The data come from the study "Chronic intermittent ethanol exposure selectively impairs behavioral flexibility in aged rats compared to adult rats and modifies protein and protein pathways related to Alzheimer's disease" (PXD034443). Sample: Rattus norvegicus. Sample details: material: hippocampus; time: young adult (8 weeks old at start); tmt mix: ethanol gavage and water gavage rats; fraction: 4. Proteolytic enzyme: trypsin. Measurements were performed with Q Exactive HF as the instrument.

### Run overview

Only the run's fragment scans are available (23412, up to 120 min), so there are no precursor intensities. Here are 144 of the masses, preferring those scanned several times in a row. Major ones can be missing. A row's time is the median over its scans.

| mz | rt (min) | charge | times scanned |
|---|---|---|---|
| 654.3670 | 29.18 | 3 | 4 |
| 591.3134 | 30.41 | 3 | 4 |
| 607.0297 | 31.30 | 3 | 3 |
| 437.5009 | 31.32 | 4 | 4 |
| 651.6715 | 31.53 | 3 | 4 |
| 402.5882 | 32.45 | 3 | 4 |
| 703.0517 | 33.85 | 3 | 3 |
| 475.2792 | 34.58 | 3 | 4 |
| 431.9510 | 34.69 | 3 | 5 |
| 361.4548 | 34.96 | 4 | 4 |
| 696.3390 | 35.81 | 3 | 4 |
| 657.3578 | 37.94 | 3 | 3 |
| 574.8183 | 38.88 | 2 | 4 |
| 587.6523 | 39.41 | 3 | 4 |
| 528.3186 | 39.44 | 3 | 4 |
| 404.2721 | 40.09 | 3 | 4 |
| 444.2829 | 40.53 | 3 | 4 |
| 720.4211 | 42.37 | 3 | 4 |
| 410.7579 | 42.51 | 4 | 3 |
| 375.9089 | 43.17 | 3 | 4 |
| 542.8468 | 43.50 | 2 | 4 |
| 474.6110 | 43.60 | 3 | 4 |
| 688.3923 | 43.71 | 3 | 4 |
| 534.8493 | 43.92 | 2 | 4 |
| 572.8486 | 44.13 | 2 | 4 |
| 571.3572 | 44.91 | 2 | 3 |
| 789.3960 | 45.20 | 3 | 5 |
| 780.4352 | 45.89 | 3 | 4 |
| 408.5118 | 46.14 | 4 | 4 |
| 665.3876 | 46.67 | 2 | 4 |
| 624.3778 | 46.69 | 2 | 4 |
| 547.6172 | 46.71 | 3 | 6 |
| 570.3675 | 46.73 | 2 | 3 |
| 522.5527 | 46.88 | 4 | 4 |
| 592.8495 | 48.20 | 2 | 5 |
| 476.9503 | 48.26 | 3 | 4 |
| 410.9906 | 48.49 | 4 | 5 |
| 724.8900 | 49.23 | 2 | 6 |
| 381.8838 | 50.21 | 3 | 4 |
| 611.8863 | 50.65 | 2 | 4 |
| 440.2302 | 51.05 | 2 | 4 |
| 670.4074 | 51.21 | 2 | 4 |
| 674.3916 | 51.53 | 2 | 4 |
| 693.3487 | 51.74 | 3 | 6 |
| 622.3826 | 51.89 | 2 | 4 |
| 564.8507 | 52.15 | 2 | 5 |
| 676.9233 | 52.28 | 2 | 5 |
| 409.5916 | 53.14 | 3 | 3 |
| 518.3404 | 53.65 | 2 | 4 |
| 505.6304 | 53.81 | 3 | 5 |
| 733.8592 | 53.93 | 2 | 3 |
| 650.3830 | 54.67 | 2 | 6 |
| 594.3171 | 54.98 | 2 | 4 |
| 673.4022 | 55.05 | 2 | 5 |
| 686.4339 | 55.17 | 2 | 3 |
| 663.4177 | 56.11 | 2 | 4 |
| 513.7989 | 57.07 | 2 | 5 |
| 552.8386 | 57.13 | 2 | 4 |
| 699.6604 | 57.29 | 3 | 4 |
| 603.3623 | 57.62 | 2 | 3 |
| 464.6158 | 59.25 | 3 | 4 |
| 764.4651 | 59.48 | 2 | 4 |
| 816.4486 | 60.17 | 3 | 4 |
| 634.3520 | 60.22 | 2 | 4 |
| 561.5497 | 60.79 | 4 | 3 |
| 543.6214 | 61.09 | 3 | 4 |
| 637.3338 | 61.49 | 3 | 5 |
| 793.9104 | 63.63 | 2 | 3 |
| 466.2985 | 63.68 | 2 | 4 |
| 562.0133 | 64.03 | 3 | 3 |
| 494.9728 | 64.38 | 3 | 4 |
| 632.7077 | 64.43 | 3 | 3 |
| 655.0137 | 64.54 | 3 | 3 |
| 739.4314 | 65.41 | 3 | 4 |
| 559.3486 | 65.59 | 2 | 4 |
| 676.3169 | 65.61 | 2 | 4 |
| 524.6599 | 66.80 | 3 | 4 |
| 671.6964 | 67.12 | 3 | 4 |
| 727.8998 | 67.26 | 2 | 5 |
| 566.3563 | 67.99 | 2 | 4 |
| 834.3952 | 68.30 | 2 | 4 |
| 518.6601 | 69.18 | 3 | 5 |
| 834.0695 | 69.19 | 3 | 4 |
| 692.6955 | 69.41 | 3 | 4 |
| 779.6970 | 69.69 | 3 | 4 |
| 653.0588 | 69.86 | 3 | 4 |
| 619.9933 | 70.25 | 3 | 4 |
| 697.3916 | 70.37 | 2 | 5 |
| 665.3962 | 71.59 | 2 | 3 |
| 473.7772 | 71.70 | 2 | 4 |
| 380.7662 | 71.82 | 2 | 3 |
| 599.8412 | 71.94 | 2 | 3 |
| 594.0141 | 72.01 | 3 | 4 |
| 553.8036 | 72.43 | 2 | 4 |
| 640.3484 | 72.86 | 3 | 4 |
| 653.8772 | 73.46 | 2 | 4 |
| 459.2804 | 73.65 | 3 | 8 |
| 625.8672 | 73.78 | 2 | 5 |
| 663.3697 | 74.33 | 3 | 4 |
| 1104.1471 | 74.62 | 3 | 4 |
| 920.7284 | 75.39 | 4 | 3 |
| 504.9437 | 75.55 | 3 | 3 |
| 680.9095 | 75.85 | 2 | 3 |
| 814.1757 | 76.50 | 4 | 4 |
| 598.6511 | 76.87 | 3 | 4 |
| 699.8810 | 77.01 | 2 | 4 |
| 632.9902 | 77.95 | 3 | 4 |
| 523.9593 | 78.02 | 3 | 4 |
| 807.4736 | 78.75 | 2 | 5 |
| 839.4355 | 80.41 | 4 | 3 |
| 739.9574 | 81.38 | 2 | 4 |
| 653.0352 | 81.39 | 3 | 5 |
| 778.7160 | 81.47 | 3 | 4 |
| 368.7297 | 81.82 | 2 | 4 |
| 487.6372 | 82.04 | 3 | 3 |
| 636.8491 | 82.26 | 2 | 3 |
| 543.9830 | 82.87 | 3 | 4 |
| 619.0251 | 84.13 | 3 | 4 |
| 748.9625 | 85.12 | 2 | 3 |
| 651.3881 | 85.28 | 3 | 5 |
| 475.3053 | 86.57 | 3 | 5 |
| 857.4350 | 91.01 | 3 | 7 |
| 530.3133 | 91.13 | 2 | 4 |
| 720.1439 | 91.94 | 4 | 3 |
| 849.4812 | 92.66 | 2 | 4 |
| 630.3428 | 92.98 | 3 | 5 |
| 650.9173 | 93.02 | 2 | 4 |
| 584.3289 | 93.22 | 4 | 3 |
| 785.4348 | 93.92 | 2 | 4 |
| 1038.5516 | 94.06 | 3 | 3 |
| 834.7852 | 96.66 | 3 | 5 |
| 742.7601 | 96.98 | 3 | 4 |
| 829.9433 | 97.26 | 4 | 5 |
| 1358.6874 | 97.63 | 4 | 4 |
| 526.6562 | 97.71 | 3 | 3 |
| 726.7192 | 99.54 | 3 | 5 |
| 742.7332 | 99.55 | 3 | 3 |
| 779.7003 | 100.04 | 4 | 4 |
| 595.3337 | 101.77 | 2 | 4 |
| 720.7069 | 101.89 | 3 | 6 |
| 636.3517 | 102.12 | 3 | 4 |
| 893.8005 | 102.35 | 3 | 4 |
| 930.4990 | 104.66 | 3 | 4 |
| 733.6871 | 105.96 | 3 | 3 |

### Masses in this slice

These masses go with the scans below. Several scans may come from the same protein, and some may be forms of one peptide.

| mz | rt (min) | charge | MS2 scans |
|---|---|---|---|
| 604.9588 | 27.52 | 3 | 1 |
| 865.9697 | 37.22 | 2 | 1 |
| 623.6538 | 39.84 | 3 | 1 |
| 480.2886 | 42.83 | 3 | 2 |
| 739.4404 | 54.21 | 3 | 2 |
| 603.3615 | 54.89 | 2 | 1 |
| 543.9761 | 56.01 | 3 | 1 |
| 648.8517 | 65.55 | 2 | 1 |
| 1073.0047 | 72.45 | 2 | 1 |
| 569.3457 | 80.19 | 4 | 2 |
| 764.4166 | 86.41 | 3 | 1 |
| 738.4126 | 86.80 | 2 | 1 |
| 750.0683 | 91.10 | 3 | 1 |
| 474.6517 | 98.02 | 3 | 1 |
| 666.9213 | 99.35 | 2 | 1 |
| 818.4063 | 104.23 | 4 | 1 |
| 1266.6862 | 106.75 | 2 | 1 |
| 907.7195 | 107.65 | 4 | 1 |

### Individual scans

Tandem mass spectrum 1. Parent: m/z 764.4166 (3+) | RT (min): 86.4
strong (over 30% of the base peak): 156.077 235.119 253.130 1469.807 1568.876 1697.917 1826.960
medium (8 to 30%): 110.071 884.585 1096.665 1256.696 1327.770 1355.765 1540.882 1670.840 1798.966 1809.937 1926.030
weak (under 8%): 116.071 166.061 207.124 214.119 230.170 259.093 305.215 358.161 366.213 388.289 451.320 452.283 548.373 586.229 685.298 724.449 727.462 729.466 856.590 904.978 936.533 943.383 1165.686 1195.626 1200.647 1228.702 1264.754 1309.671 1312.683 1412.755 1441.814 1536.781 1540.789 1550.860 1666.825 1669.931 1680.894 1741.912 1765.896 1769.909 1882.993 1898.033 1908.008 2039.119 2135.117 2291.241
Peptide: [TMTpro]-FK[TMTpro]PDC[Carbamidomethyl]VNVEEVLPH (0.99)
Labelled peaks:
1826.960,b10+
1469.807,b7+
253.130,y2+
1697.917,b9+
156.077,y1+
235.119,y2-H2O+
1568.876,b8+
1355.765,b6+
884.585,b2+
1096.665,b4+
1256.696,b5+
1926.030,b11+
110.071,imm(H)
1798.966,a10+
1540.882,a8+
1809.937,b10-NH3+
1327.770,a6+
1441.814,a7+
452.283,b1+
1680.894,b9-NH3+
1669.931,a9+
1898.033,a11+
305.215,intact tag
366.213,y3+
2291.241,parent+
1908.008,b11-H2O+
586.229,int PDC[Carbamidomethyl]VN
259.093,int EE
1228.702,a5+
2039.119,b12+
856.590,a2+
214.119,int VN
904.978,b10-H2O++
1550.860,b8-H2O+
358.161,int VEE
685.298,int PDC[Carbamidomethyl]VNV

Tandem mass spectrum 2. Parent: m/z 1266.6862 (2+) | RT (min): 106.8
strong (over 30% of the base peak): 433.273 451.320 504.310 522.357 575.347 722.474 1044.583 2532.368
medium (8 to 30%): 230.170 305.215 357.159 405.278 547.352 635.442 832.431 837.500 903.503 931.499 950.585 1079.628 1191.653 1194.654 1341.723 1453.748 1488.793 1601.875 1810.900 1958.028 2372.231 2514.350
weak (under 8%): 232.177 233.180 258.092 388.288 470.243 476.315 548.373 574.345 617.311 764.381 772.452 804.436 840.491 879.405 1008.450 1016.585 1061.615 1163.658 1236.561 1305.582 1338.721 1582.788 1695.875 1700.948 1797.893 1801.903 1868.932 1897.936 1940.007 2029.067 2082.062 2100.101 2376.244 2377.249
Peptide: [TMTpro]-QAAPC[Carbamidomethyl]VLFFDELDSIAK[TMTpro] (0.99)
Labelled peaks:
575.347,b3+
2532.368,parent+
504.310,b2+
433.273,b1+
522.357,y2+
722.474,y4+
451.320,y1+
1044.583,b7+
931.499,b6+
1958.028,y14+
1488.793,y10+
1341.723,y9+
1191.653,b8+
837.500,y5+
1079.628,y7+
1194.654,y8+
832.431,b5+
547.352,a3+
1601.875,y11+
1453.748,b10+
950.585,y6+
305.215,intact tag
635.442,y3+
1810.900,b13+
357.159,int PC[Carbamidomethyl]V
903.503,a6+
405.278,a1+
1338.721,b9+
476.315,a2+
1582.788,b11+
470.243,int PC[Carbamidomethyl]VL
258.092,int PC[Carbamidomethyl]
617.311,int PC[Carbamidomethyl]VLF
764.381,int PC[Carbamidomethyl]VLFF
2100.101,y16+
1897.936,b14+
804.436,a5+
1695.875,b12+
1061.615,y7-H2O+
2029.067,y15+
1016.585,a7+
2082.062,b16+
1940.007,y14-H2O+
1163.658,a8+
1700.948,y12+

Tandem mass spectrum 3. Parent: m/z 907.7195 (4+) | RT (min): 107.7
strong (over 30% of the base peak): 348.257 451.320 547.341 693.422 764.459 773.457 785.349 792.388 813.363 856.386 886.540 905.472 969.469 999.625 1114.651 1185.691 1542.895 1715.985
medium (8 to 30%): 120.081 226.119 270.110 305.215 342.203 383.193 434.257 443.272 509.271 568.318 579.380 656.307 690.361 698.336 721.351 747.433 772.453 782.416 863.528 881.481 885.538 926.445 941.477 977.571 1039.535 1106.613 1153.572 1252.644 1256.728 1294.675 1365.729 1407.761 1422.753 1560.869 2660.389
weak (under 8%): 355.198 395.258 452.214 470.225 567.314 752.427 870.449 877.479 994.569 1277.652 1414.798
Peptide: [TMTpro]-GM[Oxidation]M[Oxidation]EALPDGLSVEDILNVLGMENVANQK[TMTpro] (0.99)
Labelled peaks:
969.469,b6+
856.386,b5+
785.349,b4+
764.459,y4+
451.320,y1+
905.472,b6-CH4SO+
792.388,b5-CH4SO+
693.422,y3+
509.271,b2+
656.307,b3+
1294.675,y9+
579.380,y2+
1407.761,y10+
721.351,b4-CH4SO+
941.477,a6+
342.203,int DIL
977.571,y6+
747.433,y4-NH3+
1106.613,y7+
270.110,int PDG
305.215,intact tag
383.193,int LPDG
863.528,y5+
470.225,int PDGLS
1277.652,y9-NH3+

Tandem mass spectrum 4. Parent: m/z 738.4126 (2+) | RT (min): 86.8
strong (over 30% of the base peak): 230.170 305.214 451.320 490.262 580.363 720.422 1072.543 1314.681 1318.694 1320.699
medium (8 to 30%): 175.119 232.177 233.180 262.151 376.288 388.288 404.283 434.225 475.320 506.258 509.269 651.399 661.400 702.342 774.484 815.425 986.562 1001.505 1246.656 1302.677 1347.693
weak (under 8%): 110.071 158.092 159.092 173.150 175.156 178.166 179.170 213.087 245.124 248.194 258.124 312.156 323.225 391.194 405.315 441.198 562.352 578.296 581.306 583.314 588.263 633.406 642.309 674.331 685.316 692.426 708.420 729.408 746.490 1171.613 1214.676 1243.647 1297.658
Peptide: [TMTpro]-VAWIPDVESR (0.99)
Labelled peaks:
490.262,y4+
1072.543,y9+
305.214,intact tag
774.484,b4+
262.151,y2+
661.400,b3+
702.342,y6+
404.283,b1+
475.320,b2+
1001.505,y8+
175.119,y1+
376.288,a1+
986.562,b6+
815.425,y7+
685.316,y6-NH3+
633.406,a3+
441.198,int PDVE
312.156,int PDV
746.490,a4+
245.124,y2-NH3+
1214.676,b8+
158.092,y1-NH3+
391.194,y3+
588.263,y5-NH3+
729.408,parent-H2O++
159.092,imm(W)

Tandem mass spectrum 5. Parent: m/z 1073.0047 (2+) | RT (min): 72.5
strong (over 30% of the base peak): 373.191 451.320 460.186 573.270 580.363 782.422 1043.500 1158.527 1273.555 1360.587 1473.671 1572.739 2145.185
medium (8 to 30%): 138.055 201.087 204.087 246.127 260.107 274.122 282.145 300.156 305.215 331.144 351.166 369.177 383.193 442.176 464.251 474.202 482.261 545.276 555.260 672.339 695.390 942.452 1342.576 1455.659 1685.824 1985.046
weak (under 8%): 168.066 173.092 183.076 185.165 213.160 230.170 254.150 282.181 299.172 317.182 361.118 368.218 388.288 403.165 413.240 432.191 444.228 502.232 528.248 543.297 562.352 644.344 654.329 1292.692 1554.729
Peptide: EAVC[Carbamidomethyl]IVLSDDTC[Carbamidomethyl]SDEK[TMTpro] (0.99)
Labelled peaks:
1360.587,y9+
1473.671,y10+
1572.739,y11+
1273.555,y8+
580.363,y2+
451.320,y1+
373.191,int VC[Carbamidomethyl]I
573.270,b5+
1043.500,y6+
782.422,y4+
460.186,b4+
1158.527,y7+
274.122,int C[Carbamidomethyl]I
246.127,int C[Carbamidomethyl]I-CO
942.452,y5+
300.156,b3+
201.087,b2+
695.390,y3+
1342.576,y9-H2O+
260.107,int VC[Carbamidomethyl]
442.176,b4-H2O+
672.339,b6+
1455.659,y10-H2O+
545.276,a5+
555.260,b5-H2O+
331.144,int AVC[Carbamidomethyl]
305.215,intact tag
1685.824,y12+
282.145,b3-H2O+
1554.729,y11-H2O+
432.191,a4+
213.160,int IV
183.076,b2-H2O+
444.228,int AVC[Carbamidomethyl]I
644.344,a6+
562.352,y2-H2O+
173.092,a2+
654.329,b6-H2O+
185.165,int IV-CO

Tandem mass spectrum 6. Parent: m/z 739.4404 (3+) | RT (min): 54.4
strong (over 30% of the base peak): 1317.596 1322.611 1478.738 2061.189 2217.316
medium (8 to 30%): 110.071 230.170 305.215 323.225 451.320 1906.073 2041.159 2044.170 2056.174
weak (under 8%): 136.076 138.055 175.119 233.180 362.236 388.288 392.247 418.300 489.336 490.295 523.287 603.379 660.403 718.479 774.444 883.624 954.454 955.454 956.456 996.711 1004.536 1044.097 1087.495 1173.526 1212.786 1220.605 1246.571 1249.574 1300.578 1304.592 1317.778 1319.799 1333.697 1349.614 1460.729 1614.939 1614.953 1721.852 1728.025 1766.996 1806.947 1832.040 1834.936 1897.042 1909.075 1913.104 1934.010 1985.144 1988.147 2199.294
Peptide: [TMTpro]-GQIGNTESELK[TMTpro]K[TMTpro] (0.90)
Labelled peaks:
451.320,y1+
305.215,intact tag
490.295,b2+
603.379,b3+
1212.786,y5+
1220.605,b9+
996.711,y3+
1333.697,b10+
883.624,y2+
774.444,b5+
362.236,b1+
660.403,b4+
1004.536,b7+

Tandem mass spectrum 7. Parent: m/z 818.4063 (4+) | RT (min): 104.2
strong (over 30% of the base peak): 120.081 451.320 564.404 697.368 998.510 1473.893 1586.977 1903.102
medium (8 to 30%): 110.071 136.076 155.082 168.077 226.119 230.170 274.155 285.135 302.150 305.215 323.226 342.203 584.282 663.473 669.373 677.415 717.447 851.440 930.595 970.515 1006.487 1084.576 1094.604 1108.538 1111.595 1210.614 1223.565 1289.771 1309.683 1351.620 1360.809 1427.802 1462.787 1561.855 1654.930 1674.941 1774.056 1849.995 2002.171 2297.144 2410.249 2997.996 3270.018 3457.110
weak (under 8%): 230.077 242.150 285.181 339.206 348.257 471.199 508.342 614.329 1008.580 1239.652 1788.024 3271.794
Peptide: HFADLLPGFLQAVNDSC[Carbamidomethyl]YQNDDSVLK[TMTpro] (0.90)
Labelled peaks:
564.404,y2+
697.368,b6+
451.320,y1+
998.510,b9+
120.081,imm(F)
584.282,b5+
851.440,b8+
136.076,imm(Y)
1111.595,b10+
663.473,y3+
110.071,imm(H)
669.373,a6+
342.203,int DLL
1094.604,y7+
302.150,int PGF
305.215,intact tag
970.515,a9+
285.135,b2+
155.082,int PG
242.150,int LQ
471.199,b4+
1239.652,b11+
230.077,int ND
614.329,int PGFLQA

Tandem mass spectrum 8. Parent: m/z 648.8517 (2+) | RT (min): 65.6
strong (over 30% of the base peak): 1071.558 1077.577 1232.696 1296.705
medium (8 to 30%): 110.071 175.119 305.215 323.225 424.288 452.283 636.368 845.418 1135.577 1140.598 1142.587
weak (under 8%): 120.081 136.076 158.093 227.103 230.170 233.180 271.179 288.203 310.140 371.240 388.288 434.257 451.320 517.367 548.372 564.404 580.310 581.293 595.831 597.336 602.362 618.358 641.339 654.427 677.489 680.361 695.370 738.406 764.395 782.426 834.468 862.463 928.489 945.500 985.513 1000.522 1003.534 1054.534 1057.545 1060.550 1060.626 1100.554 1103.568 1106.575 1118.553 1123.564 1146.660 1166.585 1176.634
Peptide: [TMTpro]-FPSPEM[Oxidation]IR (0.90)
Labelled peaks:
452.283,b1+
175.119,y1+
424.288,a1+
636.368,b3+
845.418,y7+
305.215,intact tag
862.463,b5+
371.240,y3-CH4SO+
945.500,b6-CH4SO+
834.468,a5+
288.203,y2+
597.336,y5-CH4SO+
271.179,y2-NH3+
618.358,b3-H2O+
158.093,y1-NH3+
120.081,imm(F)

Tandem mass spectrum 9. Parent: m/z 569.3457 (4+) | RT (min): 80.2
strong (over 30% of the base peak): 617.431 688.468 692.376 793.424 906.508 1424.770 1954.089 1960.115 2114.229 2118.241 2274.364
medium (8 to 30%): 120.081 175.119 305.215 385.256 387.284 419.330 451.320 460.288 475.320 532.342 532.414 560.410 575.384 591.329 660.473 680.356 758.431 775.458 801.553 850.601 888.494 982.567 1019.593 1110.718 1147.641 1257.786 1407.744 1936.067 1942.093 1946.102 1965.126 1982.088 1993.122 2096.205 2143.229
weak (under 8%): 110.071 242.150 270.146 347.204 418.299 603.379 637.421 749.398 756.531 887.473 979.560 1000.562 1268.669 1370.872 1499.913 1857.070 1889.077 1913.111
Peptide: [TMTpro]-LK[TMTpro]PYFLEAYRPIR (0.99)
Labelled peaks:
2274.364,parent+
1424.770,y11+
175.119,y1+
775.458,y6+
1407.744,y11-NH3+
850.601,b2+
1110.718,b4+
1257.786,b5+
120.081,imm(F)
385.256,y3+
758.431,y6-NH3+
305.215,intact tag
1000.562,y8-NH3+
887.473,y7-NH3+
1499.913,b7+
418.299,b1+
1857.070,y12+
1370.872,b6+

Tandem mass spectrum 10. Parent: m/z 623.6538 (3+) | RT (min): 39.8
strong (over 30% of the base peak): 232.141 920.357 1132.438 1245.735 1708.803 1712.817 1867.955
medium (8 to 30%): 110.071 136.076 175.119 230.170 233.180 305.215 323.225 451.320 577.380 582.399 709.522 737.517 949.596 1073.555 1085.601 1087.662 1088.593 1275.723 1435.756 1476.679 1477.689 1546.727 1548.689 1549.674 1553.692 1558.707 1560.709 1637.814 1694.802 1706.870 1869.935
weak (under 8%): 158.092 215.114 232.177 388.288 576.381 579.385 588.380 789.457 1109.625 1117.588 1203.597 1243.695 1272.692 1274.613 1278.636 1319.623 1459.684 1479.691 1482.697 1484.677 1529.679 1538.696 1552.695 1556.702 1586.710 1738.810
Peptide: [TMTpro]-K[TMTpro]PDC[Carbamidomethyl]YYSN[Deamidated]GR (0.99)
Labelled peaks:
232.141,y2+
1132.438,y9+
920.357,y7+
136.076,imm(Y)
1637.814,b8+
737.517,b1+
305.215,intact tag
175.119,y1+
709.522,a1+
1435.756,b6+
949.596,b3+
1272.692,b5+
158.092,y1-NH3+
1109.625,b4+
215.114,y2-NH3+

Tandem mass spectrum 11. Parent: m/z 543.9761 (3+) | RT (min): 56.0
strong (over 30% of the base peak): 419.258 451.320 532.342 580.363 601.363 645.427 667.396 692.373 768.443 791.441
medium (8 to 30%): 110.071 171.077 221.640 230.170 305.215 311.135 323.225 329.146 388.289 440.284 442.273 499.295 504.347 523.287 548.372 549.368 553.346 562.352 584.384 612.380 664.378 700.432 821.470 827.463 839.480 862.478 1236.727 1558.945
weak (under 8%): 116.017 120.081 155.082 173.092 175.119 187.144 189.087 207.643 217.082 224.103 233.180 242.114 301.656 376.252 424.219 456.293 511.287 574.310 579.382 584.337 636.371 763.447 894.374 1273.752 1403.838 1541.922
Peptide: [TMTpro]-NIC[Carbamidomethyl]VATSEK[TMTpro] (0.99)
Labelled peaks:
692.373,b3+
451.320,y1+
532.342,b2+
419.258,b1+
667.396,y3+
580.363,y2+
791.441,b4+
768.443,y4+
305.215,intact tag
862.478,b5+
504.347,a2+
839.480,y5+
562.352,y2-H2O+
821.470,y5-H2O+
664.378,a3+
171.077,int TS-H2O
763.447,a4+
189.087,int TS
155.082,int AT-H2O
217.082,int SE
173.092,int AT

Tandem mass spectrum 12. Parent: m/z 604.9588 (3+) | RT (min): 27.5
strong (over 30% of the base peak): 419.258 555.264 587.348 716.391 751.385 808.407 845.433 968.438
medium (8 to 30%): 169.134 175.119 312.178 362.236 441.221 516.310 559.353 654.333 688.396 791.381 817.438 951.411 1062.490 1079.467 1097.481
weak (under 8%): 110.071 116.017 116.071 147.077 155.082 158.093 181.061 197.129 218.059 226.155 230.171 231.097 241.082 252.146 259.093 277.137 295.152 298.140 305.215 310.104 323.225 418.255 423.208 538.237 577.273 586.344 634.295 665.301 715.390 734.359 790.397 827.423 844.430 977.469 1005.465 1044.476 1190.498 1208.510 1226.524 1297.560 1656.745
Peptide: [TMTpro]-GGPAEEC[Carbamidomethyl]GPVNEHR (0.99)
Labelled peaks:
808.407,y7+
587.348,b4+
419.258,b2+
716.391,b5+
751.385,y6+
968.438,y8+
555.264,y4+
845.433,b6+
312.178,y2+
1097.481,y9+
175.119,y1+
559.353,a4+
516.310,b3+
654.333,y5+
1079.467,y9-H2O+
688.396,a5+
1062.490,b8+
169.134,int PV-CO
951.411,y8-NH3+
791.381,y7-NH3+
441.221,y3+
817.438,a6+
362.236,b1+
1226.524,y10+
241.082,int EE-H2O
1005.465,b7+
155.082,int GP
110.071,imm(H)
538.237,y4-NH3+
259.093,int EE
734.359,y6-NH3+
1208.510,y10-H2O+
977.469,a7+
1297.560,y11+
295.152,y2-NH3+
827.423,b6-H2O+
1044.476,b8-H2O+
305.215,intact tag
197.129,int PV
218.059,int C[Carbamidomethyl]G
423.208,y3-H2O+
158.093,y1-NH3+
790.397,y7-H2O+
298.140,int PAE
231.097,int EE-CO
577.273,int PVNEH

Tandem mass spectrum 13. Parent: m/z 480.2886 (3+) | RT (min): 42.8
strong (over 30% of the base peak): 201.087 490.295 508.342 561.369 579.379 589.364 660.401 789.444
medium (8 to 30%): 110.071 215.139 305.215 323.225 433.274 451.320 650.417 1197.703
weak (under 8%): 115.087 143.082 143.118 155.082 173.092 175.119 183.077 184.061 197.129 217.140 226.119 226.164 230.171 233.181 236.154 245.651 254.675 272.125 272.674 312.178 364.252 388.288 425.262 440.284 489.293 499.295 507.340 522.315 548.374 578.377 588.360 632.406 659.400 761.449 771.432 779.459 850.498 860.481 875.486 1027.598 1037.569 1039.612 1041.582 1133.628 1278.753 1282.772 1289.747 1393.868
Peptide: [TMTpro]-QGVAEAAGK[TMTpro] (0.99)
Labelled peaks:
589.364,b3+
508.342,y2+
660.401,b4+
789.444,b5+
490.295,b2+
579.379,y3+
561.369,a3+
201.087,int AE
451.320,y1+
433.274,b1+
650.417,y4+
305.215,intact tag
860.481,b6+
761.449,y5-H2O+
173.092,int AE-CO
115.087,int AA-CO
143.082,int AA
272.125,int AEA
779.459,y5+
632.406,y4-H2O+
850.498,y6+
183.077,int AE-H2O
226.164,y1++
254.675,y2++
771.432,b5-H2O+

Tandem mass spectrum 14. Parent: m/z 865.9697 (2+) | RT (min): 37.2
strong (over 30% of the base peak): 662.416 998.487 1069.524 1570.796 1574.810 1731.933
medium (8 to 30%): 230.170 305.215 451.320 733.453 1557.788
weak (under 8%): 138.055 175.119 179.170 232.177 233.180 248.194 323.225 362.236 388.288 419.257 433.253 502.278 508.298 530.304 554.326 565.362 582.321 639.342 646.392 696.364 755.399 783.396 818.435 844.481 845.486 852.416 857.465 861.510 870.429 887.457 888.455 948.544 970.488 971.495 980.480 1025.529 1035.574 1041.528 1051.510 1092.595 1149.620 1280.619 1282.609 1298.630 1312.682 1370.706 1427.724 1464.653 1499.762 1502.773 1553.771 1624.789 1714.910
Peptide: [TMTpro]-GGYGGSSQAPNK[TMTpro] (0.99)
Labelled peaks:
662.416,y3+
1069.524,b9+
998.487,b8+
733.453,y4+
451.320,y1+
305.215,intact tag
582.321,b3+
870.429,b7+
783.396,b6+
1041.528,a9+
1149.620,y9+
1280.619,b11+
980.480,b8-H2O+
362.236,b1+
948.544,y6+
639.342,b4+
554.326,a3+
696.364,b5+
971.495,a8+ M+1
419.257,b2+
970.488,a8+
565.362,y2+
1051.510,b9-H2O+
755.399,a6+
861.510,y5+
852.416,b7-H2O+
1092.595,y8+
1312.682,y10+
1035.574,y7+
844.481,y5-NH3+

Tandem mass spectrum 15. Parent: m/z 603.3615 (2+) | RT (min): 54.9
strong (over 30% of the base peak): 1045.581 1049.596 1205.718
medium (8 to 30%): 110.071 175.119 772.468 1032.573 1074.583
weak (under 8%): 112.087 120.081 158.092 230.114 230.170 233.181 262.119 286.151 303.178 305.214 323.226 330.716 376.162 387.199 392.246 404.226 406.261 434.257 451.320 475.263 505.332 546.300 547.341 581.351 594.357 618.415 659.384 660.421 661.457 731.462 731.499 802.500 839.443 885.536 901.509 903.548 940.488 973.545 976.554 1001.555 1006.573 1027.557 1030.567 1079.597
Peptide: [TMTpro]-ELLAATQR (0.99)
Labelled peaks:
1205.718,parent+
175.119,y1+
772.468,y7+
802.500,b5+
731.462,b4+
660.421,b3+
434.257,b1+
547.341,b2+
546.300,y5+
659.384,y6+
387.199,y3-NH3+
594.357,parent-H2O++
903.548,b6+
286.151,y2-NH3+
303.178,y2+
158.092,y1-NH3+
305.214,intact tag
885.536,b6-H2O+
475.263,y4+
112.087,imm(R-NH3)
406.261,a1+
404.226,y3+

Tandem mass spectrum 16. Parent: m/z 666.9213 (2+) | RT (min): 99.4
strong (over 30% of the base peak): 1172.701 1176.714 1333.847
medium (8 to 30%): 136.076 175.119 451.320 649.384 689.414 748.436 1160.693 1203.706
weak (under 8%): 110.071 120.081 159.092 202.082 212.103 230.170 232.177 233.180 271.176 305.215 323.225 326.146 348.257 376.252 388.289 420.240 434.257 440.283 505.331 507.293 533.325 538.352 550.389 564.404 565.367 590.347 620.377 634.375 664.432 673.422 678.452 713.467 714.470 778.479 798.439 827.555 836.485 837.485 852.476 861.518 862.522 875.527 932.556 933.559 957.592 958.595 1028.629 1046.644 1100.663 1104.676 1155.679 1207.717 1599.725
Peptide: [TMTpro]-AMIAGLALLR (0.90)
Labelled peaks:
748.436,b5+
175.119,y1+
305.215,intact tag
376.252,b1+
507.293,b2+
620.377,b3+
932.556,b7+
271.176,y2-NH3+
348.257,a1+
861.518,b6+
713.467,y7+
957.592,y9+

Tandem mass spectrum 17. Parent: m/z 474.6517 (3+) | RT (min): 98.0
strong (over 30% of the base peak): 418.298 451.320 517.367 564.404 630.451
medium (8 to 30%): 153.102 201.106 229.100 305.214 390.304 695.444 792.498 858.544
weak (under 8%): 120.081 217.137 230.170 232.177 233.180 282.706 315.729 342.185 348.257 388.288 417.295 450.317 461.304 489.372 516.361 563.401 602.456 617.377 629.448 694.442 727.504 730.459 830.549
Peptide: [TMTpro]-LVLPMIK[TMTpro] (0.99)
Labelled peaks:
630.451,b3+
517.367,b2+
451.320,y1+
564.404,y2+
418.298,b1+
695.444,y3+
201.106,int PM-CO
792.498,y4+
229.100,int PM
390.304,a1+
858.544,b5+
305.214,intact tag
489.372,a2+
602.456,a3+
830.549,a5+
727.504,b4+
342.185,int LPM
282.706,y2++

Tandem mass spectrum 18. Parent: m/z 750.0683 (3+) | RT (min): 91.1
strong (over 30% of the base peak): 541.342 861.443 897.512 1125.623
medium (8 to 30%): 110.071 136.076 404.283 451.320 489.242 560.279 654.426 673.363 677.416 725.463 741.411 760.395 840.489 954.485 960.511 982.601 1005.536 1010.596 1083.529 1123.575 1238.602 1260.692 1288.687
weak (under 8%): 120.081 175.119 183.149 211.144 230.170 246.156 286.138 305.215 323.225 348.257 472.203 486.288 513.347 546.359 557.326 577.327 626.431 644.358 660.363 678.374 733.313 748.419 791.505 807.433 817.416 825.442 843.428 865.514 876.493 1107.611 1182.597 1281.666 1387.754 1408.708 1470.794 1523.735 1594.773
Peptide: [TMTpro]-VHIADGLDYVTSLAGGEAR (0.99)
Labelled peaks:
1125.623,b8+
861.443,y9+
541.342,b2+
897.512,b6+
760.395,y8+
960.511,y10+
840.489,b5+
654.426,b3+
1238.602,y12+
560.279,y6+
1123.575,y11+
1288.687,b9+
404.283,b1+
725.463,b4+
110.071,imm(H)
1260.692,a9+
136.076,imm(Y)
489.242,y5+
673.363,y7+
982.601,a7+
1010.596,b7+
246.156,y2+
1107.611,b8-H2O+
175.119,y1+
1408.708,y14+
513.347,a2+
626.431,a3+
1523.735,y15+
1387.754,b10+
305.215,intact tag
1594.773,y16+
843.428,y9-H2O+
1470.794,b11-H2O+
286.138,int DGL

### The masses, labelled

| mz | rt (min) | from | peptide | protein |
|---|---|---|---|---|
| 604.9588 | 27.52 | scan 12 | [TMTpro]-GGPAEEC[Carbamidomethyl]GPVNEHR | Grm2 |
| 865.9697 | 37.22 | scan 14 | [TMTpro]-GGYGGSSQAPNK[TMTpro] | Ubap2 |
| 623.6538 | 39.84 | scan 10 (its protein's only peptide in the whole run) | [TMTpro]-K[TMTpro]PDC[Carbamidomethyl]YYSN[Deamidated]GR | Cpm (rests on one peptide) |
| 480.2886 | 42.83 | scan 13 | [TMTpro]-QGVAEAAGK[TMTpro] | Snca |
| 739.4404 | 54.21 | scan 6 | [TMTpro]-GQIGNTESELK[TMTpro]K[TMTpro] | Gdap1 |
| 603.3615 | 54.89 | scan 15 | [TMTpro]-ELLAATQR | Grm2 |
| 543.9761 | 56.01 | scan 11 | [TMTpro]-NIC[Carbamidomethyl]VATSEK[TMTpro] | Grm2 |
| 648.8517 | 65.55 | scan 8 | [TMTpro]-FPSPEM[Oxidation]IR | Scg2 |
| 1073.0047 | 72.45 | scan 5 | EAVC[Carbamidomethyl]IVLSDDTC[Carbamidomethyl]SDEK[TMTpro] | Vcp |
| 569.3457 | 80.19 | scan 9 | [TMTpro]-LK[TMTpro]PYFLEAYRPIR | Vcp |
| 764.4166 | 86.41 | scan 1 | [TMTpro]-FK[TMTpro]PDC[Carbamidomethyl]VNVEEVLPH | Ipo5 |
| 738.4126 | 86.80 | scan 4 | [TMTpro]-VAWIPDVESR | Scg2 |
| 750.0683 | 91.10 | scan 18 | [TMTpro]-VHIADGLDYVTSLAGGEAR | Mettl13 |
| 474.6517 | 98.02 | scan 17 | [TMTpro]-LVLPMIK[TMTpro] | Ipo5 |
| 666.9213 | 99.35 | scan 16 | [TMTpro]-AMIAGLALLR | Mettl13 |
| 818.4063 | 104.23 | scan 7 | HFADLLPGFLQAVNDSC[Carbamidomethyl]YQNDDSVLK[TMTpro] | Ipo5 |
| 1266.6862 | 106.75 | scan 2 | [TMTpro]-QAAPC[Carbamidomethyl]VLFFDELDSIAK[TMTpro] | Vcp |
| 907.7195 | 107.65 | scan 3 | [TMTpro]-GM[Oxidation]M[Oxidation]EALPDGLSVEDILNVLGMENVANQK[TMTpro] | Scg2 |

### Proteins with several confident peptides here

- Scans 1, 7 and 17: 3 peptides of Importin 5 (Ipo5, A0ABK0LAL4). These scans cover residues 358-383, 499-505 and 1127-1140 of its 1242 residues.
- Scans 2, 5 and 9: 3 peptides of Transitional endoplasmic reticulum ATPase (Vcp, P46462). These scans cover residues 66-81, 135-147 and 568-584 of its 806 residues.
- Scans 3, 4 and 8: 3 peptides of Secretogranin-2 (Scg2, P10362). These scans cover residues 50-57, 424-451 and 483-492 of its 619 residues.
- Scans 11, 12 and 15: 3 peptides of Metabotropic glutamate receptor 2 (Grm2, P31421). These scans cover residues 44-57, 232-240 and 277-284 of its 872 residues.
- Scans 16 and 18: 2 peptides of eEF1A lysine and N-terminal methyltransferase (Mettl13, A0A8I5ZV13). These scans cover residues 483-492 and 554-572 of its 705 residues.